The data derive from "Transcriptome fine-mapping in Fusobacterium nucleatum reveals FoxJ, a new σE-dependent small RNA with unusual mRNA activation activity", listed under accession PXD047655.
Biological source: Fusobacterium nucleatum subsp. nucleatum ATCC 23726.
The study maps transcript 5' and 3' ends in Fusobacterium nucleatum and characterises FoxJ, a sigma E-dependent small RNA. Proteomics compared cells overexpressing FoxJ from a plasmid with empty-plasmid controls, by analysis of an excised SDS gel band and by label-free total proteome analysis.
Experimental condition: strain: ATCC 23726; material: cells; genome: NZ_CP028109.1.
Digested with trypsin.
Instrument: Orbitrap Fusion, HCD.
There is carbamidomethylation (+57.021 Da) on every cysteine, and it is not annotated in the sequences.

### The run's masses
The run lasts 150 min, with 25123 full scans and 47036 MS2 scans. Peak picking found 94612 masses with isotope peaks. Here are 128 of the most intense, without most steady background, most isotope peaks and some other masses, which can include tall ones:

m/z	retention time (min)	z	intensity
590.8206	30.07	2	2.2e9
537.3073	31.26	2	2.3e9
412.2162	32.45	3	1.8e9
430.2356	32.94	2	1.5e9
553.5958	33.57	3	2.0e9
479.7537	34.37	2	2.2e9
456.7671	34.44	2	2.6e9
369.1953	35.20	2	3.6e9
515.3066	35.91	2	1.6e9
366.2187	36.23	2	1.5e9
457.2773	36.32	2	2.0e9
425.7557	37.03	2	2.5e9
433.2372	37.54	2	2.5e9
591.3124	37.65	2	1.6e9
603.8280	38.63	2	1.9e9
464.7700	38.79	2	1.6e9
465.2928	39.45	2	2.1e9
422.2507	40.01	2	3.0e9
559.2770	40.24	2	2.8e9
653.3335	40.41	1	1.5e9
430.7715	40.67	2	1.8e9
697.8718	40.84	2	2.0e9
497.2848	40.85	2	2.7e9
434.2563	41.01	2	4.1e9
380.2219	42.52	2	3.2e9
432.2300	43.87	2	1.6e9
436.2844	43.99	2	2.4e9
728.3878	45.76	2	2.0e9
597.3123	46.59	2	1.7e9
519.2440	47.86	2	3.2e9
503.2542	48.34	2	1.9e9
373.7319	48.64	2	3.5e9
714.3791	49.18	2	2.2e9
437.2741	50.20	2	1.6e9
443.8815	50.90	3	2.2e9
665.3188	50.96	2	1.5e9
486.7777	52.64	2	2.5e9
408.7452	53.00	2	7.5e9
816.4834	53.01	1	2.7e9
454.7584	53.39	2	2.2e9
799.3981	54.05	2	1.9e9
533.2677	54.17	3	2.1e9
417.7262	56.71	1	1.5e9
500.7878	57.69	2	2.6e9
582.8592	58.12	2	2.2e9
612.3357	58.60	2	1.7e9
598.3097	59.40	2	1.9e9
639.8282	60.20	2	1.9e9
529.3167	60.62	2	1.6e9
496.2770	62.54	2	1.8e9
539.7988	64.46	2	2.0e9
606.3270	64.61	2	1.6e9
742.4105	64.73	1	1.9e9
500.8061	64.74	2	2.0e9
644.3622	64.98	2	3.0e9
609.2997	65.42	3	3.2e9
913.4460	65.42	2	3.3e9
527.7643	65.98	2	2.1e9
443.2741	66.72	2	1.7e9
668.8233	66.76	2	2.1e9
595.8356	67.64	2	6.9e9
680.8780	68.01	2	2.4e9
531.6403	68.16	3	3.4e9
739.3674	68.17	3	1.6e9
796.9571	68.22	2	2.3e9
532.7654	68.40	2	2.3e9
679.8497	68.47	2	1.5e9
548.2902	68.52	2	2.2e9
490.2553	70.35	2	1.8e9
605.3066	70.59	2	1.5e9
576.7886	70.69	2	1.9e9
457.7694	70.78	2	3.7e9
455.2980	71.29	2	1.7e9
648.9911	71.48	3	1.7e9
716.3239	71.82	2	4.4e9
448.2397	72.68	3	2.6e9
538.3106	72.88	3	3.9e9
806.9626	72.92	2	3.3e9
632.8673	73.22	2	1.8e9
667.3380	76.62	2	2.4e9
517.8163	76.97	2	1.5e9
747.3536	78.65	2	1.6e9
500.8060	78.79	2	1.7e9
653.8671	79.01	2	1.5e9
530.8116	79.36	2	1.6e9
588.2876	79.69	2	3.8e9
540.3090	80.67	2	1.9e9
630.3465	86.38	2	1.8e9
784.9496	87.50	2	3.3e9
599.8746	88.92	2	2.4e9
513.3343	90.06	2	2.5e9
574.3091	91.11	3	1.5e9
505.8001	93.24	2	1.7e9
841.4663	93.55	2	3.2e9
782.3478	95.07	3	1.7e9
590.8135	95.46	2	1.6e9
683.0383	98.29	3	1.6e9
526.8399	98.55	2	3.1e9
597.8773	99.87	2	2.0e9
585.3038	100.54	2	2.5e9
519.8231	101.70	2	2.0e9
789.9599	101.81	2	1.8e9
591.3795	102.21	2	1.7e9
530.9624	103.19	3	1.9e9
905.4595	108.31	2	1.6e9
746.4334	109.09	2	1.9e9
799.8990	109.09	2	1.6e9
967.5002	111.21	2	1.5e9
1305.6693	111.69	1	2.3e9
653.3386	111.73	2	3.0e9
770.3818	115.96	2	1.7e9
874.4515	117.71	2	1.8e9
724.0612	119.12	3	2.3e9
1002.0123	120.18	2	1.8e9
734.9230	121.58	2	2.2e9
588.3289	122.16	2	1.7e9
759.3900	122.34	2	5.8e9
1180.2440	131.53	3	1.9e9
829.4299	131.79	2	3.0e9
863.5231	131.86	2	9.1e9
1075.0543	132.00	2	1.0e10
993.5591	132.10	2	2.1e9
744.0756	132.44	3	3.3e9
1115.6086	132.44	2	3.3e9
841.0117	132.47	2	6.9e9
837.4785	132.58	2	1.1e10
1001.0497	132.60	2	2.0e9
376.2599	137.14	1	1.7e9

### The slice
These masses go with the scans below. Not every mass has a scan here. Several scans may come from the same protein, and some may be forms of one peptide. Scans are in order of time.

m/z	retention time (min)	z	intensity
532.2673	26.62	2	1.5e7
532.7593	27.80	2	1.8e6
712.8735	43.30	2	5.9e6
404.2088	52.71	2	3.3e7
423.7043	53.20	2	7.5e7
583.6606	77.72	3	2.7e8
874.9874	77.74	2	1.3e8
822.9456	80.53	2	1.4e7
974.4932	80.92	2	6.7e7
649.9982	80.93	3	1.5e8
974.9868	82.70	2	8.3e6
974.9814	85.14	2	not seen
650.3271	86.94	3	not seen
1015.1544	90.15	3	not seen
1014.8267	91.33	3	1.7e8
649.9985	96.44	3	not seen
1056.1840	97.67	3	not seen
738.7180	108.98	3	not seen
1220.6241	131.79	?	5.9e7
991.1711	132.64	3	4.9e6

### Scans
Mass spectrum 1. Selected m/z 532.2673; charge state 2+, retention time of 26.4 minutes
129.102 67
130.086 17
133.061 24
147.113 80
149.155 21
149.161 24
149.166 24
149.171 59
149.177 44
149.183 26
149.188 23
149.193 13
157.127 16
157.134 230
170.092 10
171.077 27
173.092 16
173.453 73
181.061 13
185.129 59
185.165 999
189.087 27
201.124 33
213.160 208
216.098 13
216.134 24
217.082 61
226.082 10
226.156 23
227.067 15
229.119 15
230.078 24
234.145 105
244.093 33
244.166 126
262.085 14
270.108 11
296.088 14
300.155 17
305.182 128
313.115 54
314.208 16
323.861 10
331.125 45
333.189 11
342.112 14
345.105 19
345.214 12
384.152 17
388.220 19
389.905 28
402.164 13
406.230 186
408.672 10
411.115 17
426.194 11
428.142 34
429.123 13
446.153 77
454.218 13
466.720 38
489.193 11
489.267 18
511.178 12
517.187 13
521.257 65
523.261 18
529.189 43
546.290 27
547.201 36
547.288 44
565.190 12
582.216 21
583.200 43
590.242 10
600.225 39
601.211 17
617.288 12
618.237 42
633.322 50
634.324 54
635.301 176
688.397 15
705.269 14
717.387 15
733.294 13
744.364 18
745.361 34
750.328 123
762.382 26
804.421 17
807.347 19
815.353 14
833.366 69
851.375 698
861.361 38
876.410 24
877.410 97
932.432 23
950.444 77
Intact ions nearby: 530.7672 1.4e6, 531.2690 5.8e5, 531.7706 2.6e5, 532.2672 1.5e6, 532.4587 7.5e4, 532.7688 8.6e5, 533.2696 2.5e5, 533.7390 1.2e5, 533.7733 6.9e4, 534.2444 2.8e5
Plausible peptides: {"LVTDNDTASK": 0.99}
Source protein: Fluoroacetyl-CoA-specific thioesterase-like domain-containing protein (HMPREF0397_1564, D5REC9)
Fragment assignments: 129.102 [y1-H2O], 130.086 [y1-NH3], 147.113 [y1], 173.092 [internal TA], 185.165 [a2], 189.087 [internal TD-CO], 201.124 [internal VT], 213.160 [b2], 216.134 [y2-H2O], 217.082 [internal TD], 230.078 [internal DN], 234.145 [y2], 305.182 [y3], 313.115 [internal TDN-H2O], 314.208 [b3], 331.125 [internal TDN], 345.105 [internal DND], 388.220 [y4-H2O], 402.164 [internal NDTA], 406.230 [y4], 426.194 [y8(2+)], 446.153 [internal TDND], 466.720 [y9-H2O(2+)], 521.257 [y5], 523.261 [precursor-H2O(2+)], 617.288 [y6-H2O], 635.301 [y6], 733.294 [y7-NH3], 750.328 [y7], 833.366 [y8-H2O], 851.375 [y8], 932.432 [y9-H2O], 950.444 [y9]

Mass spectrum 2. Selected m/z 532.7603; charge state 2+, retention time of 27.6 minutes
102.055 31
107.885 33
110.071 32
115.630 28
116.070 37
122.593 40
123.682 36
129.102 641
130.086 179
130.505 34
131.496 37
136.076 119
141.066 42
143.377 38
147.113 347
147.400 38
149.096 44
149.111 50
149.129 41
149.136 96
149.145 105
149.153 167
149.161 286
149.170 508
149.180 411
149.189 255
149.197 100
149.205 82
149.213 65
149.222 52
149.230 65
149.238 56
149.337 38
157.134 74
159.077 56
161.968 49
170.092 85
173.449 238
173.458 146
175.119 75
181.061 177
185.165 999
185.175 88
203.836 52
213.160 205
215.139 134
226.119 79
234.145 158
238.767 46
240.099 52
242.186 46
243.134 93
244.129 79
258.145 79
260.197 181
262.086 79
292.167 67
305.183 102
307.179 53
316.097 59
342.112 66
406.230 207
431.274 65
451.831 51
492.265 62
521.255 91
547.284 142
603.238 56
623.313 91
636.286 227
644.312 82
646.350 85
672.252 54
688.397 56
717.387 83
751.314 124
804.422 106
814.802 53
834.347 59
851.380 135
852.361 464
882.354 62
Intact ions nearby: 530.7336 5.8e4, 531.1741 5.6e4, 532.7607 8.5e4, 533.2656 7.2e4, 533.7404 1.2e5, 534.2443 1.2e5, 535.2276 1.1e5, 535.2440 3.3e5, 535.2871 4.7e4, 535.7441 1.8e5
Against scan 1, the neutral mass is about 0.99 Da heavier. The peaks in common include scan 1's b2, y1, y2, y3, y4 and y5. Shifted by that mass: scan 1's y6 to 636.286, y7 to 751.314, y8 to 852.361.
Plausible peptides: {"LVTDN[+0.9840]DTASK": 0.99}
Source protein: Fluoroacetyl-CoA-specific thioesterase-like domain-containing protein (HMPREF0397_1564, D5REC9)
Fragment assignments: 129.102 [y1-H2O], 130.086 [y1-NH3], 147.113 [y1], 185.165 [a2], 213.160 [b2], 234.145 [y2], 305.183 [y3], 406.230 [y4], 521.255 [y5], 636.286 [y6], 751.314 [y7], 834.347 [y8-H2O], 852.361 [y8]

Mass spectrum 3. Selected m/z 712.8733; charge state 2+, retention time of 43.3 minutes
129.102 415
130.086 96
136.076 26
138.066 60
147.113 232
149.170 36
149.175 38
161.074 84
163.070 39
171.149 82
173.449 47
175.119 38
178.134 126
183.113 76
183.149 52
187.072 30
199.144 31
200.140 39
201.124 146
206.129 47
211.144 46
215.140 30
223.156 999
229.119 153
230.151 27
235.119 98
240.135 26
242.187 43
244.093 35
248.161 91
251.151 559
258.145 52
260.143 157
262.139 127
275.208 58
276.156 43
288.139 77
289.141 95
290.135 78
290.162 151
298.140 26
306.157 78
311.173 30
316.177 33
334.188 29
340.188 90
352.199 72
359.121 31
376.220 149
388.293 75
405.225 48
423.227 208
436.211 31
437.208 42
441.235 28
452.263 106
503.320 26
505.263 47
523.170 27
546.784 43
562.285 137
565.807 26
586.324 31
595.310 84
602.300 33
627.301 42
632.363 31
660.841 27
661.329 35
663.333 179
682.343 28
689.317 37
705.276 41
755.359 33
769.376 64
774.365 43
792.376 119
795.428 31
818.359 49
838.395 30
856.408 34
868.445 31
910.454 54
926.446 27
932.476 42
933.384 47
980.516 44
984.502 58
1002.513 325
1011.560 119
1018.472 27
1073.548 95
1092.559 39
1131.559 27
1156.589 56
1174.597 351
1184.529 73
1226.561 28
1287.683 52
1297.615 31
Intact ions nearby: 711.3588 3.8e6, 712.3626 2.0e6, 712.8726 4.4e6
Plausible peptides: {"HITAPIETGEGATK": 0.99}
Source protein: 3-oxoacyl-[acyl-carrier-protein] synthase 2 (fabF, D5RC74)
Fragment assignments: 129.102 [y1-H2O], 130.086 [y1-NH3], 147.113 [y1], 183.149 [internal PI-CO], 187.072 [internal GE], 211.144 [internal PI], 215.140 [internal IT], 223.156 [a2], 230.151 [y2-H2O], 244.093 [internal GEG], 248.161 [y2], 251.151 [b2], 334.188 [b3-H2O], 340.188 [internal PIE], 352.199 [b3], 376.220 [y4], 405.225 [b4-H2O], 441.235 [internal PIET], 505.263 [y5], 562.285 [y6], 627.301 [internal PIETGE], 663.333 [y7], 774.365 [y8-H2O], 792.376 [y8], 984.502 [y10-H2O], 1002.513 [y10], 1073.548 [y11], 1156.589 [y12-H2O], 1174.597 [y12], 1287.683 [y13]

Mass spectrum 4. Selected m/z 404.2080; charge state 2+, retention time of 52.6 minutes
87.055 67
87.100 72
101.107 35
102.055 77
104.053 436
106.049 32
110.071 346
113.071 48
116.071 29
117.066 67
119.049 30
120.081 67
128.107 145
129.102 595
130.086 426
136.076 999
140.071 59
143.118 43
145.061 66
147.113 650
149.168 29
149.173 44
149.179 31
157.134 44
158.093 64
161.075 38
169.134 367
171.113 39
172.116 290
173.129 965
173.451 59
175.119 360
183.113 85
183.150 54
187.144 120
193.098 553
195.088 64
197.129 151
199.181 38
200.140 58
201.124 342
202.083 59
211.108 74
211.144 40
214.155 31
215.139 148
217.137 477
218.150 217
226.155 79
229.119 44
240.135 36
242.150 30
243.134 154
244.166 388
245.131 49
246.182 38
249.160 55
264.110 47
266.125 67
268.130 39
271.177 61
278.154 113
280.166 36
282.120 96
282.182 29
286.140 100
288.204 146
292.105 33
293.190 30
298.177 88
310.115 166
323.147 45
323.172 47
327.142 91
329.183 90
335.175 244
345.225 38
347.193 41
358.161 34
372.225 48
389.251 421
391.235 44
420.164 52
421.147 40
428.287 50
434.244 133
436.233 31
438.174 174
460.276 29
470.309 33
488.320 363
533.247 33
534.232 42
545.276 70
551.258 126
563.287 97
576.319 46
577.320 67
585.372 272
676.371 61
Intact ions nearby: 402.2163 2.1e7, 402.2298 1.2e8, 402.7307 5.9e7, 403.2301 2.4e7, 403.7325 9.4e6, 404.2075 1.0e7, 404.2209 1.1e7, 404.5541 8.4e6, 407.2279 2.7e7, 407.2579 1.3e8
Plausible peptides: {"MLEVGMK": 0.99}
Source protein: Fluoroacetyl-CoA-specific thioesterase-like domain-containing protein (HMPREF0397_1564, D5REC9)
Fragment assignments: 101.107 [imm K], 102.055 [imm E], 104.053 [imm M], 129.102 [y1-H2O], 130.086 [y1-NH3], 147.113 [y1], 217.137 [a2], 245.131 [b2], 278.154 [y2], 335.175 [y3], 434.244 [y4], 545.276 [y5-H2O], 563.287 [y5], 676.371 [y6]

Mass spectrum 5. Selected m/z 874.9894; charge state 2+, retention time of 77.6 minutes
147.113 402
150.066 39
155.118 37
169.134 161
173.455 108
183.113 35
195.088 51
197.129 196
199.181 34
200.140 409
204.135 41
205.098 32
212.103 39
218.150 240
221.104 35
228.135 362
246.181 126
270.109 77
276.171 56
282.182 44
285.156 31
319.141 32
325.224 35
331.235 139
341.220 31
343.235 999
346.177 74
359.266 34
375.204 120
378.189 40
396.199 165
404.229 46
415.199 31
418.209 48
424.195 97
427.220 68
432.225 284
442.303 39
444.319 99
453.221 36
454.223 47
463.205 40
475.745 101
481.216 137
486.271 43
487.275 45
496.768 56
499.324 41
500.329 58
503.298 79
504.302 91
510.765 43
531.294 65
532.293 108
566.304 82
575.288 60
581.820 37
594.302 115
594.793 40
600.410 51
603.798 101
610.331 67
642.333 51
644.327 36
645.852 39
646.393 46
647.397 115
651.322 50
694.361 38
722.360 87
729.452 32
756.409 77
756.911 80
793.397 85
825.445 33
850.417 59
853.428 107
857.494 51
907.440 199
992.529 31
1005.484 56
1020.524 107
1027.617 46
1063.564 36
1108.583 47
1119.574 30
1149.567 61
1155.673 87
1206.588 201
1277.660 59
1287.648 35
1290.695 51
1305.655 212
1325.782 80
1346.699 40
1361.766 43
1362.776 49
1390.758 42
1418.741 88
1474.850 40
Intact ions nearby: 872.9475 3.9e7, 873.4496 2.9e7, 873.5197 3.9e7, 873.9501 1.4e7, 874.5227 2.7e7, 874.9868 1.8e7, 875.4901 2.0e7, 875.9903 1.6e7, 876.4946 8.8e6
Plausible peptides: {"GATGHGLGAAGGIEGVIIAK": 0.99}
Source protein: 3-oxoacyl-[acyl-carrier-protein] synthase 2 (fabF, D5RC74)
Fragment assignments: 147.113 [y1], 200.140 [y2-H2O], 212.103 [b3-H2O], 218.150 [y2], 228.135 [internal GLG], 331.235 [y3], 396.199 [a5], 424.195 [b5], 444.319 [y4], 453.221 [a6], 454.223 [b12(2+)], 463.205 [b6-H2O], 481.216 [b6], 510.765 [b13(2+)], 566.304 [a7], 575.288 [b14(2+)], 594.302 [b7], 594.793 [b15-H2O(2+)], 600.410 [y6], 603.798 [b15(2+)], 644.327 [b16-H2O(2+)], 651.322 [b8], 694.361 [a9], 722.360 [b9], 729.452 [y7], 793.397 [b10], 850.417 [b11], 907.440 [b12], 992.529 [a13], 1020.524 [b13], 1027.617 [y11], 1149.567 [b14], 1155.673 [y13], 1206.588 [b15], 1277.660 [a16], 1287.648 [b16-H2O], 1305.655 [b16], 1325.782 [y15], 1418.741 [b17]

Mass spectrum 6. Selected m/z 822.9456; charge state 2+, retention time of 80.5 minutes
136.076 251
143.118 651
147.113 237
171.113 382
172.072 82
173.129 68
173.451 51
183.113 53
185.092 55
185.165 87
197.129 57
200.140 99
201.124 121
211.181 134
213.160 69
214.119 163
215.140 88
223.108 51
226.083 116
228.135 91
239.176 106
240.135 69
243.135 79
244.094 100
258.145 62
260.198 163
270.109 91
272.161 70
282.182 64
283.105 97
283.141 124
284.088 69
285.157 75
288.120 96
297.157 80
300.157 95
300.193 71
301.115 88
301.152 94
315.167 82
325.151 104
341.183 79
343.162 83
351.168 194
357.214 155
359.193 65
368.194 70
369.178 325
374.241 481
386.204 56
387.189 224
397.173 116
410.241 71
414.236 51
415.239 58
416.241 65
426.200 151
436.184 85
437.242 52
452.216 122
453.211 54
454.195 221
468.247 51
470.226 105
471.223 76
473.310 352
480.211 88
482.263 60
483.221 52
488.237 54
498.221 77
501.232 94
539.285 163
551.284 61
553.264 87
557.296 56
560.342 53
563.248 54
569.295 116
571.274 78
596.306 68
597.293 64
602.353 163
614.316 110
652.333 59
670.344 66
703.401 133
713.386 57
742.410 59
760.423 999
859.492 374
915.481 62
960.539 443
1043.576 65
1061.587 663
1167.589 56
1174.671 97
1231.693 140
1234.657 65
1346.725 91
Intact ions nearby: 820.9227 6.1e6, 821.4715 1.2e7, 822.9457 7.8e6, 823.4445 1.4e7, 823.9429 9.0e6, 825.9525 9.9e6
Plausible peptides: {"GLENGLTTVGTEVNIK": 0.99}
Source protein: Fluoroacetyl-CoA-specific thioesterase-like domain-containing protein (HMPREF0397_1564, D5REC9)
Fragment assignments: 143.118 [a2], 147.113 [y1], 171.113 [b2], 172.072 [internal NG], 173.129 [internal TV-CO], 183.113 [internal TV-H2O], 197.129 [internal LT-H2O], 200.140 [internal NI-CO], 201.124 [internal TV], 214.119 [internal VN], 215.140 [internal LT], 226.083 [internal EN-H2O], 228.135 [internal NI], 240.135 [internal TVG-H2O], 243.135 [internal LE], 244.094 [internal EN], 258.145 [internal TVG], 260.198 [y2], 270.109 [internal GTE-H2O], 272.161 [a3], 283.105 [internal ENG-H2O], 285.157 [internal NGL], 288.120 [internal GTE], 300.157 [b3], 301.115 [internal ENG], 325.151 [internal EVN-H2O], 343.162 [internal EVN], 357.214 [y3-NH3], 359.193 [internal TTVG], 374.241 [y3], 386.204 [internal NGLT], 387.189 [internal VGTE], 397.173 [b4-NH3], 453.211 [b5-H2O], 454.195 [b5-NH3], 471.223 [b5], 473.310 [y4], 602.353 [y5], 703.401 [y6], 742.410 [y7-H2O], 760.423 [y7], 859.492 [y8], 960.539 [y9], 1043.576 [y10-H2O], 1061.587 [y10], 1174.671 [y11], 1231.693 [y12]

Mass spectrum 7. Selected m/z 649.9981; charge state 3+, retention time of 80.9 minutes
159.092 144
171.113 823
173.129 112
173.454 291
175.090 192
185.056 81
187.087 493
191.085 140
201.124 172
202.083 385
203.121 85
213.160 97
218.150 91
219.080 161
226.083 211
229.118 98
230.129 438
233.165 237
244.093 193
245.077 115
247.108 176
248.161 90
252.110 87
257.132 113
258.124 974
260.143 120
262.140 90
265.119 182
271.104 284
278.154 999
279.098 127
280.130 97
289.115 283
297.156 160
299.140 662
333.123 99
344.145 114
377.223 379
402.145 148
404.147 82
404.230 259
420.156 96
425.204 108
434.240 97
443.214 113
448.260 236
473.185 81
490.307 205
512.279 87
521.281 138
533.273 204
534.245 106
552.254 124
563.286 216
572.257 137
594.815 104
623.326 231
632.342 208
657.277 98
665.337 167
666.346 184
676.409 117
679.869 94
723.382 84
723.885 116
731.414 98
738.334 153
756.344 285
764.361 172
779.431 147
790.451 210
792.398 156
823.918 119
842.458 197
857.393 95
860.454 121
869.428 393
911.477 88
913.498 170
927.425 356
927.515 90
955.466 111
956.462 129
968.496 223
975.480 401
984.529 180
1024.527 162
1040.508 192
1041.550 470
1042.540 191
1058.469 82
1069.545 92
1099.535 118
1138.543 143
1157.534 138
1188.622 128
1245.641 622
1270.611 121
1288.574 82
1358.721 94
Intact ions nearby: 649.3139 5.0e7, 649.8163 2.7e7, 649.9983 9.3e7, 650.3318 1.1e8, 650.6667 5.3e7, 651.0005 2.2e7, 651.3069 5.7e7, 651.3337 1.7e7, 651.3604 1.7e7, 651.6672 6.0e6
Plausible peptides: {"VAMSNSLGFGGHNSVIVMK": 0.99}
Source protein: 3-oxoacyl-[acyl-carrier-protein] synthase 2 (fabF, D5RC74)
Fragment assignments: 171.113 [b2], 252.110 [internal GGH], 260.143 [y2-H2O], 271.104 [internal SNS-H2O], 278.154 [y2], 289.115 [internal SNS], 333.123 [internal MSN], 377.223 [y3], 420.156 [internal MSNS], 490.307 [y4], 512.279 [y10-H2O(2+)], 521.281 [y10(2+)], 572.257 [b6-H2O], 594.815 [y11(2+)], 623.326 [y12(2+)], 676.409 [y6], 679.869 [y13(2+)], 723.382 [y14(2+)], 723.885 [y14(2+)+i], 790.451 [y7], 823.918 [y16(2+)], 927.515 [y8], 984.529 [y9], 1024.527 [y10-NH3], 1041.550 [y10], 1188.622 [y11], 1245.641 [y12], 1358.721 [y13]

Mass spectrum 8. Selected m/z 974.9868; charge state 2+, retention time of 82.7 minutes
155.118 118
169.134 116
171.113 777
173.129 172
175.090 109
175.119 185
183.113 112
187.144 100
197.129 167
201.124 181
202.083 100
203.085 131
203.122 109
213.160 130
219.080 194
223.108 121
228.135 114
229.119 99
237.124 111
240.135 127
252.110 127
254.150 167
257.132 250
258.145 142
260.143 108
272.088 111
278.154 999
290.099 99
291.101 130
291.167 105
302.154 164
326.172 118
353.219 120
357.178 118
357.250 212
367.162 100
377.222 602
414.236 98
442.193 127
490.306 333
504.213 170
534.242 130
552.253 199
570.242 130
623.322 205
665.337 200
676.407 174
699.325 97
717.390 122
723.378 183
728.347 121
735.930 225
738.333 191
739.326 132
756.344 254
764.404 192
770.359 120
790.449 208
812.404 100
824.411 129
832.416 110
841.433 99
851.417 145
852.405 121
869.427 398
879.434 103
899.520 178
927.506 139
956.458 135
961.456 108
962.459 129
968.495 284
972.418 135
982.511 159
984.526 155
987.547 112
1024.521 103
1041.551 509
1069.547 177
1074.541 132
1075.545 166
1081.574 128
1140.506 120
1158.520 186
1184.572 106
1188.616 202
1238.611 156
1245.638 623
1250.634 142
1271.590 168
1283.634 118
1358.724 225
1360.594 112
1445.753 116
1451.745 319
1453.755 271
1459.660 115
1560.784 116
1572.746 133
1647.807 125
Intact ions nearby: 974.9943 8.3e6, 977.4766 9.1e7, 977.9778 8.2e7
Relative to scan 7, the neutral mass is about 0.99 Da heavier. The peaks in common include scan 7's y8, y9, y10, y11, y12, y12(2+), y13 and y14(2+). Shifted by that mass, divided by the ion's charge: that scan's y16(2+) to 824.411.
Plausible peptides: {"VAMSN[+0.9840]SLGFGGHNSVIVMK": 0.99}
Source protein: 3-oxoacyl-[acyl-carrier-protein] synthase 2 (fabF, D5RC74)
Fragment assignments: 171.113 [b2], 240.135 [internal SLG-H2O], 252.110 [internal GGH], 258.145 [internal SLG], 260.143 [y2-H2O], 272.088 [internal SN[+0.9840]S-H2O], 278.154 [y2], 290.099 [internal SN[+0.9840]S], 302.154 [b3], 377.222 [y3], 414.236 [internal NSVI], 490.306 [y4], 504.213 [b5], 623.322 [y12(2+)], 676.407 [y6], 723.378 [y14(2+)], 790.449 [y7], 824.411 [y16(2+)], 927.506 [y8], 984.526 [y9], 1024.521 [y10-NH3], 1041.551 [y10], 1188.616 [y11], 1245.638 [y12], 1358.724 [y13], 1360.594 [b14], 1445.753 [y14], 1459.660 [b15], 1560.784 [y15], 1572.746 [b16], 1647.807 [y16]

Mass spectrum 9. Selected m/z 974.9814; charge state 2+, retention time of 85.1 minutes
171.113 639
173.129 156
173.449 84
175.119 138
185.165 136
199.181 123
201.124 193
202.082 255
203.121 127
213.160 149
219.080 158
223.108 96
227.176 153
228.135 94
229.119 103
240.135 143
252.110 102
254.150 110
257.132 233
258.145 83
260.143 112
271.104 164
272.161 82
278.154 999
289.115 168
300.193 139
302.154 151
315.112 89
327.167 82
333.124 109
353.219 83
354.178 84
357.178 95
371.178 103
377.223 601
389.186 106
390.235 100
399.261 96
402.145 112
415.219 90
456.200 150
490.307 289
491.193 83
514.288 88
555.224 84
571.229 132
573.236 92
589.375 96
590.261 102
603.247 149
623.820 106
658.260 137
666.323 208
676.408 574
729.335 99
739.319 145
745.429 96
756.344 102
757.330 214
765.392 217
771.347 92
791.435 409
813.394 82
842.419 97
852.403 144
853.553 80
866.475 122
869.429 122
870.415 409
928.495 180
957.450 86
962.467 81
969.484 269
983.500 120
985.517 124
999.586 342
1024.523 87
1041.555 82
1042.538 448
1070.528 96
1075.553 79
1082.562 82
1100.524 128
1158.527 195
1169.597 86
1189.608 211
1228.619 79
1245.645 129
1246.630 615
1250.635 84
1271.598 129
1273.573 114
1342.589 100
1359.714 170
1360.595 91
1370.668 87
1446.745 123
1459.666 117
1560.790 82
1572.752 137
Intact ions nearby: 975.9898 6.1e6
The same precursor as scan 8, but 2 min later. A modification may sit on another residue here, which would move the fragments between the two sites. The peaks in common include that scan's b14, b15, b16, y2, y3, y4, y6 and y15.
Plausible peptides: {"VAMSNSLGFGGHN[+0.9840]SVIVMK": 0.99}
Source protein: 3-oxoacyl-[acyl-carrier-protein] synthase 2 (fabF, D5RC74)
Fragment assignments: 171.113 [b2], 173.129 [internal SL-CO], 185.165 [internal VI-CO], 201.124 [internal SL], 202.082 [internal SN], 213.160 [internal VI], 219.080 [internal MS], 240.135 [internal SLG-H2O], 252.110 [internal GGH], 258.145 [internal SLG], 260.143 [y2-H2O], 271.104 [internal SNS-H2O], 278.154 [y2], 289.115 [internal SNS], 300.193 [internal SVI], 302.154 [b3], 315.112 [internal MSN-H2O], 333.124 [internal MSN], 371.178 [b4-H2O], 377.223 [y3], 389.186 [b4], 399.261 [internal SVIV], 415.219 [internal N[+0.9840]SVI], 490.307 [y4], 573.236 [b6-NH3], 589.375 [y5], 590.261 [b6], 623.820 [y12(2+)], 676.408 [y6], 791.435 [y7], 928.495 [y8], 985.517 [y9], 1024.523 [y10-H2O], 1042.538 [y10], 1189.608 [y11], 1228.619 [y12-H2O], 1246.630 [y12], 1273.573 [b13], 1342.589 [b14-H2O], 1359.714 [y13], 1360.595 [b14], 1446.745 [y14], 1459.666 [b15], 1560.790 [y15], 1572.752 [b16]

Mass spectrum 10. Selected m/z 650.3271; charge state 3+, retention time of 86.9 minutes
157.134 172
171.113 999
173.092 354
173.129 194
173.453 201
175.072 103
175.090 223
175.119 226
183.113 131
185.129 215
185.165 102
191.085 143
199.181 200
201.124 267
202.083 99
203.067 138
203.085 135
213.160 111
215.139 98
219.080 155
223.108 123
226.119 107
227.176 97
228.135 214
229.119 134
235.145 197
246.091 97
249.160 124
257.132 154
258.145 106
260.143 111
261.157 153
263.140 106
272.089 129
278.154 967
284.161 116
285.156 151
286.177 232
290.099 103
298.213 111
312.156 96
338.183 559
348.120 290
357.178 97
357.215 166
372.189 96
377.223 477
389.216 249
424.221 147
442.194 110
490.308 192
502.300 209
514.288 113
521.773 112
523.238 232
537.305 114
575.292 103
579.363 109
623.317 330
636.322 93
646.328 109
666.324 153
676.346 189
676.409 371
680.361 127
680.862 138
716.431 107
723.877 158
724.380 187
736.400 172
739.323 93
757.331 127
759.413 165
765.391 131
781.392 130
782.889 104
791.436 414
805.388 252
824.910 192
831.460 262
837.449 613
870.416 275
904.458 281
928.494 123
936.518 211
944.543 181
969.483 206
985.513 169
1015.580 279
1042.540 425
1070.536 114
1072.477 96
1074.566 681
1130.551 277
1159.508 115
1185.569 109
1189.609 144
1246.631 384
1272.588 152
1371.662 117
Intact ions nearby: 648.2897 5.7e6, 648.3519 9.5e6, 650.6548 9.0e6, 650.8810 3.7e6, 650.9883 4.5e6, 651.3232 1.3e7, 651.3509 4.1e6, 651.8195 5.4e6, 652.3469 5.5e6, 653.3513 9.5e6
Same neutral mass as scan 8, in a different charge state, but 4 min later. A modification may sit on another residue here, which would move the fragments between the two sites. The peaks in common include scan 8's b2, y2, y3, y4 and y6.
Plausible peptides: {"VAMSNSLGFGGHN[+0.9840]SVIVMK": 0.99}
Source protein: 3-oxoacyl-[acyl-carrier-protein] synthase 2 (fabF, D5RC74)
Fragment assignments: 171.113 [b2], 258.145 [internal SLG], 260.143 [y2-H2O], 278.154 [y2], 372.189 [internal NSLG], 377.223 [y3], 490.308 [y4], 521.773 [y10(2+)], 676.409 [y6], 680.361 [y13(2+)], 680.862 [y13(2+)+i], 723.877 [y14(2+)], 724.380 [y14(2+)+i], 791.436 [y7], 928.494 [y8], 985.513 [y9], 1042.540 [y10], 1189.609 [y11], 1246.631 [y12]

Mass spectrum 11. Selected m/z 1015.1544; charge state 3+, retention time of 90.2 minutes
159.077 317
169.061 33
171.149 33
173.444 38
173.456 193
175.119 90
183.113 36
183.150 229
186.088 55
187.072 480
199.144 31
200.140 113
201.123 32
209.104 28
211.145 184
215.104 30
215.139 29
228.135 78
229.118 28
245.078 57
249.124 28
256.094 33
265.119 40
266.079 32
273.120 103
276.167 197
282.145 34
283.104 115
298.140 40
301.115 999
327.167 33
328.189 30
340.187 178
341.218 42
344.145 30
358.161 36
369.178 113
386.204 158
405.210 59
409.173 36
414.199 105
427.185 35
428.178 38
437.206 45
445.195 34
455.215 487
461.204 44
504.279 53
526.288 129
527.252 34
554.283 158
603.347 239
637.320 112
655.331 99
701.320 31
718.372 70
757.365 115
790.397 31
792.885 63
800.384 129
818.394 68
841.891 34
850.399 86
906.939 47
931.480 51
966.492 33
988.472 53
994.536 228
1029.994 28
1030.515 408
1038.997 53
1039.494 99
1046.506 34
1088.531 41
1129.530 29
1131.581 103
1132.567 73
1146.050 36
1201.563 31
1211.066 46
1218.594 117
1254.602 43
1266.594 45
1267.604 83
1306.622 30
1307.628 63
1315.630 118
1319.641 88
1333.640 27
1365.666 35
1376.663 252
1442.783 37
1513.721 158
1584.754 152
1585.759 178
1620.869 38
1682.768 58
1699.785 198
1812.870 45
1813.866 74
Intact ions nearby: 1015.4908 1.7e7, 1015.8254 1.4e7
Plausible peptides: {"DANIPLEDVTYIN[+0.9840]AHGTSTPTNDVVETR": 0.99}
Source protein: 3-oxoacyl-[acyl-carrier-protein] synthase 2 (fabF, D5RC74)
Fragment assignments: 159.077 [a2], 169.061 [b2-H2O], 171.149 [internal VV-CO], 175.119 [y1], 183.113 [internal VT-H2O], 183.150 [internal IP-CO], 186.088 [internal AN], 187.072 [b2], 199.144 [internal VV], 200.140 [internal NI-CO], 201.123 [internal VT], 209.104 [internal AH], 211.145 [internal IP], 215.104 [internal DV], 228.135 [internal NI], 229.118 [internal IN[+0.9840]], 245.078 [internal ED], 265.119 [internal TY], 273.120 [a3], 276.167 [y2], 283.104 [b3-H2O], 301.115 [b3], 328.189 [internal VVE], 340.187 [internal PLE], 344.145 [internal EDV], 358.161 [internal LED], 386.204 [a4], 405.210 [y3], 414.199 [b4], 428.178 [internal PTND], 445.195 [internal EDVT], 455.215 [internal PLED], 504.279 [y4], 554.283 [internal PLEDV], 603.347 [y5], 655.331 [internal PLEDVT], 718.372 [y6], 757.365 [y14(2+)], 792.885 [y15(2+)], 841.891 [y16-NH3(2+)], 850.399 [y16(2+)], 906.939 [y17(2+)], 988.472 [y18(2+)], 1029.994 [y19-H2O(2+)], 1030.515 [y9], 1038.997 [y19(2+)], 1039.494 [y19(2+)+i], 1088.531 [y20(2+)], 1146.050 [y21(2+)], 1201.563 [y11-NH3], 1218.594 [y11], 1306.622 [y24-H2O(2+)], 1315.630 [y24(2+)], 1319.641 [y12], 1376.663 [y13], 1513.721 [y14], 1584.754 [y15], 1585.759 [y15+i], 1682.768 [y16-NH3], 1699.785 [y16], 1812.870 [y17], 1813.866 [y17+i]

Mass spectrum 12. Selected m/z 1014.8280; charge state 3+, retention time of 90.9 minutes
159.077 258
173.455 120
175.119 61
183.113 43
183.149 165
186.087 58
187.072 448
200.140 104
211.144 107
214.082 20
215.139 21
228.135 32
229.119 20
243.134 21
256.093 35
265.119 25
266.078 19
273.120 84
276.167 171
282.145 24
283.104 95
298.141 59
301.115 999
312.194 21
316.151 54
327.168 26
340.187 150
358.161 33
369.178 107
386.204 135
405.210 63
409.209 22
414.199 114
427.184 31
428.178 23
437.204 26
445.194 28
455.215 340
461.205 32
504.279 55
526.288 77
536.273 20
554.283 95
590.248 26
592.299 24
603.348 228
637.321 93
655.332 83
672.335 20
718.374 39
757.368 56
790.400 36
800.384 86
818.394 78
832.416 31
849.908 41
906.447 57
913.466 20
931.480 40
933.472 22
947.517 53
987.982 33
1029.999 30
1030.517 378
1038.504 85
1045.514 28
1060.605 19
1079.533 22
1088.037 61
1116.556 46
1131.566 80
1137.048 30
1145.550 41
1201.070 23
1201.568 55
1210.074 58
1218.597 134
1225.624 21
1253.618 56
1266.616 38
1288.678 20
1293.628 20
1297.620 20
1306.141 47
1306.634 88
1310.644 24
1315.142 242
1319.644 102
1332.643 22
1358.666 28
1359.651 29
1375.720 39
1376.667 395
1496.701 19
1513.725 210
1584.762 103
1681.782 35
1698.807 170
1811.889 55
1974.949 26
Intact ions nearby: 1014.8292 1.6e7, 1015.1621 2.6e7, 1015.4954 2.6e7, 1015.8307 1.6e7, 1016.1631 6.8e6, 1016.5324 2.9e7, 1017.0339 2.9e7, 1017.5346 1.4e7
Relative to scan 11, the neutral mass is about 0.98 Da lighter. Recurring here: that scan's y6, y9, y11, y12, y13, y14, y14(2+) and y15. Moved by the same mass, divided by the ion's charge: that scan's y16 to 1698.807, y16(2+) to 849.908, y17 to 1811.889, y17(2+) to 906.447, y18(2+) to 987.982.
Plausible peptides: {"DANIPLEDVTYINAHGTSTPTNDVVETR": 0.99}
Source protein: 3-oxoacyl-[acyl-carrier-protein] synthase 2 (fabF, D5RC74)
Fragment assignments: 159.077 [a2], 175.119 [y1], 183.149 [internal IP-CO], 186.087 [internal AN], 187.072 [b2], 200.140 [internal NI-CO], 211.144 [internal IP], 215.139 [internal LE-CO], 228.135 [internal NI], 229.119 [internal VE], 243.134 [internal LE], 265.119 [internal TY], 273.120 [a3], 276.167 [y2], 283.104 [b3-H2O], 298.141 [internal DVT-H2O], 301.115 [b3], 316.151 [internal DVT], 340.187 [internal PLE], 358.161 [internal LED], 386.204 [a4], 405.210 [y3], 414.199 [b4], 428.178 [internal PTND], 445.194 [internal EDVT], 455.215 [internal PLED], 504.279 [y4], 554.283 [internal PLEDV], 603.348 [y5], 655.332 [internal PLEDVT], 718.374 [y6], 757.368 [y14(2+)], 832.416 [y7], 849.908 [y16(2+)], 906.447 [y17(2+)], 933.472 [y8], 987.982 [y18(2+)], 1029.999 [y19-NH3(2+)], 1030.517 [y9], 1038.504 [y19(2+)], 1079.533 [y20-NH3(2+)], 1088.037 [y20(2+)], 1131.566 [y10], 1137.048 [y21-NH3(2+)], 1145.550 [y21(2+)], 1201.070 [y22-H2O(2+)], 1201.568 [y11-NH3], 1210.074 [y22(2+)], 1218.597 [y11], 1266.616 [y23(2+)], 1306.141 [y24-H2O(2+)], 1306.634 [y24-NH3(2+)], 1310.644 [b25-H2O(2+)], 1315.142 [y24(2+)], 1319.644 [y12], 1358.666 [y13-H2O], 1359.651 [y13-NH3], 1376.667 [y13], 1496.701 [y14-NH3], 1513.725 [y14], 1584.762 [y15], 1681.782 [y16-NH3], 1698.807 [y16], 1811.889 [y17], 1974.949 [y18]

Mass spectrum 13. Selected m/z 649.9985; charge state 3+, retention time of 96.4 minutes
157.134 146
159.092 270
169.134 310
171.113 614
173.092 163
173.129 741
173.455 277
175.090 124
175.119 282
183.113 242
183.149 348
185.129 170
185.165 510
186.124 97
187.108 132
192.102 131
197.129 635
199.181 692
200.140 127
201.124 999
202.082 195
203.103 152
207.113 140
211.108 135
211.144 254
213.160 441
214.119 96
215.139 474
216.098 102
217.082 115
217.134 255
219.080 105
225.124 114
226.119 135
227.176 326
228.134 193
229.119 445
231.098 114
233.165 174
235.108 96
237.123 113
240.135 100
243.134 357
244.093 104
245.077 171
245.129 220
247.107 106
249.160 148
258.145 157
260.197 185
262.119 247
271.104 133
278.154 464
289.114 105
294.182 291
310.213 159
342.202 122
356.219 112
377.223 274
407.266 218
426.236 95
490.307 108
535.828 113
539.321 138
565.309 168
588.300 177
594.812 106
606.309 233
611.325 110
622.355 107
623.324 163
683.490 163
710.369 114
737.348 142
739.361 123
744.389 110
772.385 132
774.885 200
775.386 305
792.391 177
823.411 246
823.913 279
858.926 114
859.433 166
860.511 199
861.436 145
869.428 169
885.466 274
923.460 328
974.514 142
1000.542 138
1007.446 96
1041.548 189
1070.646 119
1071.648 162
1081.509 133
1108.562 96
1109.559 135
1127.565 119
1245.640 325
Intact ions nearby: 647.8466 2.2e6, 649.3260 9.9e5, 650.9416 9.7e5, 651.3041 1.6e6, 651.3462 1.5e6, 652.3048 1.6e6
Same precursor as scan 7, but 16 min later. Recurring here: scan 7's y2, y3, y4, y10, y11(2+), y12, y12(2+) and y16(2+).
Plausible peptides: {"VAMSNSLGFGGHNSVIVMK": 0.90}
Source protein: 3-oxoacyl-[acyl-carrier-protein] synthase 2 (fabF, D5RC74)
Fragment assignments: 171.113 [b2], 278.154 [y2], 377.223 [y3], 490.307 [y4], 594.812 [y11(2+)], 623.324 [y12(2+)], 823.913 [y16(2+)], 1041.548 [y10], 1245.640 [y12]

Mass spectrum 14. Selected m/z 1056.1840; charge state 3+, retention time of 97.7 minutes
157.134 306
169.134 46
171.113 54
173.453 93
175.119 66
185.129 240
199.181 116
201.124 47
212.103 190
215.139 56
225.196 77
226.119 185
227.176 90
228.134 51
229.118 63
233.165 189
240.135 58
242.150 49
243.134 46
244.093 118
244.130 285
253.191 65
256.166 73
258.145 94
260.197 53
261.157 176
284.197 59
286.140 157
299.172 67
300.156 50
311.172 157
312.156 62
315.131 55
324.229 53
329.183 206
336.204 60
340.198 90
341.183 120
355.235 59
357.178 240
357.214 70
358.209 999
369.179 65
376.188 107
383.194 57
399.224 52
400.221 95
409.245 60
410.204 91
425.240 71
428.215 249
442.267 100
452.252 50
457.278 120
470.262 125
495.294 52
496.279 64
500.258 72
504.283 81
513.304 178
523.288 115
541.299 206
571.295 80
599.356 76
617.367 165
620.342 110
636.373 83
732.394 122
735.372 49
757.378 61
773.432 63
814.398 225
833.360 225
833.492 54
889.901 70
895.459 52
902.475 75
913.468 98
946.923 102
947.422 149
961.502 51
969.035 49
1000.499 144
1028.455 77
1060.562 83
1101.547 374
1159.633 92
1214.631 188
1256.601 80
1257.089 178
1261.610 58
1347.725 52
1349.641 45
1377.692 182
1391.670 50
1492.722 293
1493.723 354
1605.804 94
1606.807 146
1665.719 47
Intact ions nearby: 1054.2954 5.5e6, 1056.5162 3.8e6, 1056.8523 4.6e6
Plausible peptides: {"AIADGIIPPTINLHETEEECDLN[+0.9840]YVPNK": 0.80}
Source protein: 3-oxoacyl-[acyl-carrier-protein] synthase 2 (fabF, D5RC74), if the peptide is right
Fragment assignments: 157.134 [a2], 185.129 [b2], 244.093 [internal ADG], 244.130 [y2-NH3], 256.166 [b3], 261.157 [y2], 284.197 [internal GII], 286.140 [internal DGI], 300.156 [internal IAD], 311.172 [internal VPN], 324.229 [internal IIP], 329.183 [internal TIN], 340.198 [y3-H2O], 341.183 [y3-NH3], 357.178 [internal IADG], 358.209 [y3], 399.224 [internal DGII], 400.221 [a5], 409.245 [internal IPPT], 410.204 [b5-H2O], 428.215 [b5], 442.267 [internal TINL], 457.278 [y4], 513.304 [a6], 523.288 [b6-H2O], 541.299 [b6], 620.342 [y5], 636.373 [b7-H2O], 735.372 [y6], 1159.633 [b12-NH3], 1257.089 [y21(2+)]

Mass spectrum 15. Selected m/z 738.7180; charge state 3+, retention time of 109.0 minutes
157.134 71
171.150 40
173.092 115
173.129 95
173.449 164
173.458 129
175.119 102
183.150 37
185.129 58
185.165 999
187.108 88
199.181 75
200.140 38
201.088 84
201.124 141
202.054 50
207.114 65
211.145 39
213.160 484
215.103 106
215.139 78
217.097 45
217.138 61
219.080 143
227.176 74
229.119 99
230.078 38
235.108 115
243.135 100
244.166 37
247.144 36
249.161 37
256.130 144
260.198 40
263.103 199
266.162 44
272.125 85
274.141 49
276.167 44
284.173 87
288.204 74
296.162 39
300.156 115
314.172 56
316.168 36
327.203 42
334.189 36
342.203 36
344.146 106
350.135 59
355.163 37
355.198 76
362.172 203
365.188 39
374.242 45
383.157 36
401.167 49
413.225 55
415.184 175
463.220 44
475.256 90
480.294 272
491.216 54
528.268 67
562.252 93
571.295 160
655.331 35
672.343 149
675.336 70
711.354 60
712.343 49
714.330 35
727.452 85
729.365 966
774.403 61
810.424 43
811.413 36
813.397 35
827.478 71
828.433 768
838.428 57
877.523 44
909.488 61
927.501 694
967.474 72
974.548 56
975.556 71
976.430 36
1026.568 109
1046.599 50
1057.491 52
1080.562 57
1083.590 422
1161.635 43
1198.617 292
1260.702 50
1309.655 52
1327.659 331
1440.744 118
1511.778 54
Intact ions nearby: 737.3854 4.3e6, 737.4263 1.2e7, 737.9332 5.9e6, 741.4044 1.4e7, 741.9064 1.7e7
Plausible peptides: {"LVFDVEALEDGVVVGTGTHTR": 0.99}
Source protein: Fluoroacetyl-CoA-specific thioesterase-like domain-containing protein (HMPREF0397_1564, D5REC9)
Fragment assignments: 157.134 [internal AL-CO], 173.092 [internal EA-CO], 175.119 [y1], 185.129 [internal AL], 185.165 [a2], 187.108 [internal DV-CO], 201.088 [internal EA], 201.124 [internal VE-CO], 207.114 [y3(2+)], 213.160 [b2], 215.103 [internal DV], 215.139 [internal LE-CO], 229.119 [internal VE], 235.108 [internal FD-CO], 243.135 [internal LE], 247.144 [internal VF], 263.103 [internal FD], 272.125 [internal DGV], 276.167 [y2], 296.162 [internal EAL-H2O], 300.156 [internal VEA], 314.172 [internal EAL], 344.146 [internal DVE], 362.172 [internal VFD], 365.188 [y7(2+)], 401.167 [internal EDGV], 413.225 [y3], 415.184 [internal DVEA], 475.256 [b4], 491.216 [internal FDVE], 571.295 [y5], 655.331 [y13-H2O(2+)], 672.343 [y6], 711.354 [y7-H2O], 712.343 [y7-NH3], 729.365 [y7], 774.403 [b7], 810.424 [y8-H2O], 811.413 [y8-NH3], 828.433 [y8], 909.488 [y9-H2O], 927.501 [y9], 1026.568 [y10], 1083.590 [y11], 1198.617 [y12], 1309.655 [y13-H2O], 1327.659 [y13], 1440.744 [y14], 1511.778 [y15]

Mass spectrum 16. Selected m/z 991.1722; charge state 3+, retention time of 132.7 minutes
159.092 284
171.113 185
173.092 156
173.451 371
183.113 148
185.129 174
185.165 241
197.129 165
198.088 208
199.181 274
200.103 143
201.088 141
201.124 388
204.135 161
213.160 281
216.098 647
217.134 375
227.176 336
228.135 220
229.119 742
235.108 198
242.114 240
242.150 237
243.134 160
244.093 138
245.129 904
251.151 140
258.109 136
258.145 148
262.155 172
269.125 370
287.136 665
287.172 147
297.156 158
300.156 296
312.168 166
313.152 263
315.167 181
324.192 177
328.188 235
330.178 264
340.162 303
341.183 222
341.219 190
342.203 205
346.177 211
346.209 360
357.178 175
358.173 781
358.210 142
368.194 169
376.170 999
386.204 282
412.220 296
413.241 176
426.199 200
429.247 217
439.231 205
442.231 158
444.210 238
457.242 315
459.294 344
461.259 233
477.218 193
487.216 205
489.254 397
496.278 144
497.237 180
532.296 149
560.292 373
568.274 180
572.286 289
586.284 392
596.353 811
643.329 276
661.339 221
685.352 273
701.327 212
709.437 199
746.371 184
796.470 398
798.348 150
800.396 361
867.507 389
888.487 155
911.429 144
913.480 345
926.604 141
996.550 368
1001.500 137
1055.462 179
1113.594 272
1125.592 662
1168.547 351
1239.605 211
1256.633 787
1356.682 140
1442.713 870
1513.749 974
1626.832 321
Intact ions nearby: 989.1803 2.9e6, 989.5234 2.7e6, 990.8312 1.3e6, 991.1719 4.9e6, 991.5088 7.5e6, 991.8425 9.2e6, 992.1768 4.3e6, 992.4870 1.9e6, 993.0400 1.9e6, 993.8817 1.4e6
Plausible peptides: {"AASGAVEVLATPFMIAWMEEASLHLAQK": 0.99}
Source protein: Fluoroacetyl-CoA-specific thioesterase-like domain-containing protein (HMPREF0397_1564, D5REC9)
Fragment assignments: 159.092 [imm W], 198.088 [internal ASG-H2O], 216.098 [internal ASG], 228.135 [internal GAV], 258.145 [y2-NH3], 269.125 [b4-H2O], 287.136 [b4], 300.156 [internal AVE], 315.167 [internal SGAV], 324.192 [internal EVL-H2O], 328.188 [internal VEV], 330.178 [a5], 340.162 [b5-H2O], 342.203 [internal EVL], 346.177 [internal TPF], 346.209 [y3], 357.178 [internal GAVE], 358.173 [b5], 376.170 [internal PFM], 413.241 [internal EVLA], 429.247 [a6], 439.231 [b6-H2O], 457.242 [b6], 459.294 [y4], 477.218 [internal TPFM], 489.254 [internal PFMI], 560.292 [internal PFMIA], 568.274 [b7-H2O], 586.284 [b7], 596.353 [y5], 685.352 [b8], 709.437 [y6], 746.371 [internal PFMIAW], 796.470 [y7], 867.507 [y8], 996.550 [y9], 1001.500 [y17(2+)], 1125.592 [y10], 1239.605 [y11-NH3], 1256.633 [y11], 1442.713 [y12], 1513.749 [y13], 1626.832 [y14]

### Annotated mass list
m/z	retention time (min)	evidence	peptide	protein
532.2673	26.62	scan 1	LVTDNDTASK	Fluoroacetyl-CoA-specific thioesterase-like domain-containing protein (D5REC9)
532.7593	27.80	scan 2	LVTDN[+0.9840]DTASK	Fluoroacetyl-CoA-specific thioesterase-like domain-containing protein (D5REC9)
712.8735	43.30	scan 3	HITAPIETGEGATK	fabF
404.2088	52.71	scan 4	MLEVGMK	Fluoroacetyl-CoA-specific thioesterase-like domain-containing protein (D5REC9)
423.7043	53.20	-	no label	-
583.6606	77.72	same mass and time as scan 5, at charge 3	GATGHGLGAAGGIEGVIIAK	fabF
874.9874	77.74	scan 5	GATGHGLGAAGGIEGVIIAK	fabF
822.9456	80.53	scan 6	GLENGLTTVGTEVNIK	Fluoroacetyl-CoA-specific thioesterase-like domain-containing protein (D5REC9)
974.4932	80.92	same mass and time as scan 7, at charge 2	VAMSNSLGFGGHNSVIVMK	fabF
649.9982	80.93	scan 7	VAMSNSLGFGGHNSVIVMK	fabF
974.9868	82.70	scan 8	VAMSN[+0.9840]SLGFGGHNSVIVMK	fabF
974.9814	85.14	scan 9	VAMSNSLGFGGHN[+0.9840]SVIVMK	fabF
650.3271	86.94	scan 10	VAMSNSLGFGGHN[+0.9840]SVIVMK	fabF
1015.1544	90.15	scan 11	DANIPLEDVTYIN[+0.9840]AHGTSTPTNDVVETR	fabF
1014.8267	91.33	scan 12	DANIPLEDVTYINAHGTSTPTNDVVETR	fabF
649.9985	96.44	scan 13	VAMSNSLGFGGHNSVIVMK	fabF
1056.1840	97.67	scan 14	AIADGIIPPTINLHETEEECDLN[+0.9840]YVPNK (uncertain)	fabF, if the peptide is right
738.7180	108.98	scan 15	LVFDVEALEDGVVVGTGTHTR	Fluoroacetyl-CoA-specific thioesterase-like domain-containing protein (D5REC9)
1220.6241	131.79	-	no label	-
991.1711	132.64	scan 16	AASGAVEVLATPFMIAWMEEASLHLAQK	Fluoroacetyl-CoA-specific thioesterase-like domain-containing protein (D5REC9)

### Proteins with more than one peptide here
- Scans 1, 2, 4, 6, 15 and 16: 5 peptides of Fluoroacetyl-CoA-specific thioesterase-like domain-containing protein (HMPREF0397_1564, D5REC9). These scans cover residues 1-7, 13-66 and 91-111 of its 127 residues.
- Scans 3, 5, 7, 8, 9, 10, 11, 12 and 13: 4 peptides of 3-oxoacyl-[acyl-carrier-protein] synthase 2 (fabF, D5RC74). These scans cover residues 268-281, 289-316, 336-355 and 391-409 of its 413 residues. Scan 14 may belong here too.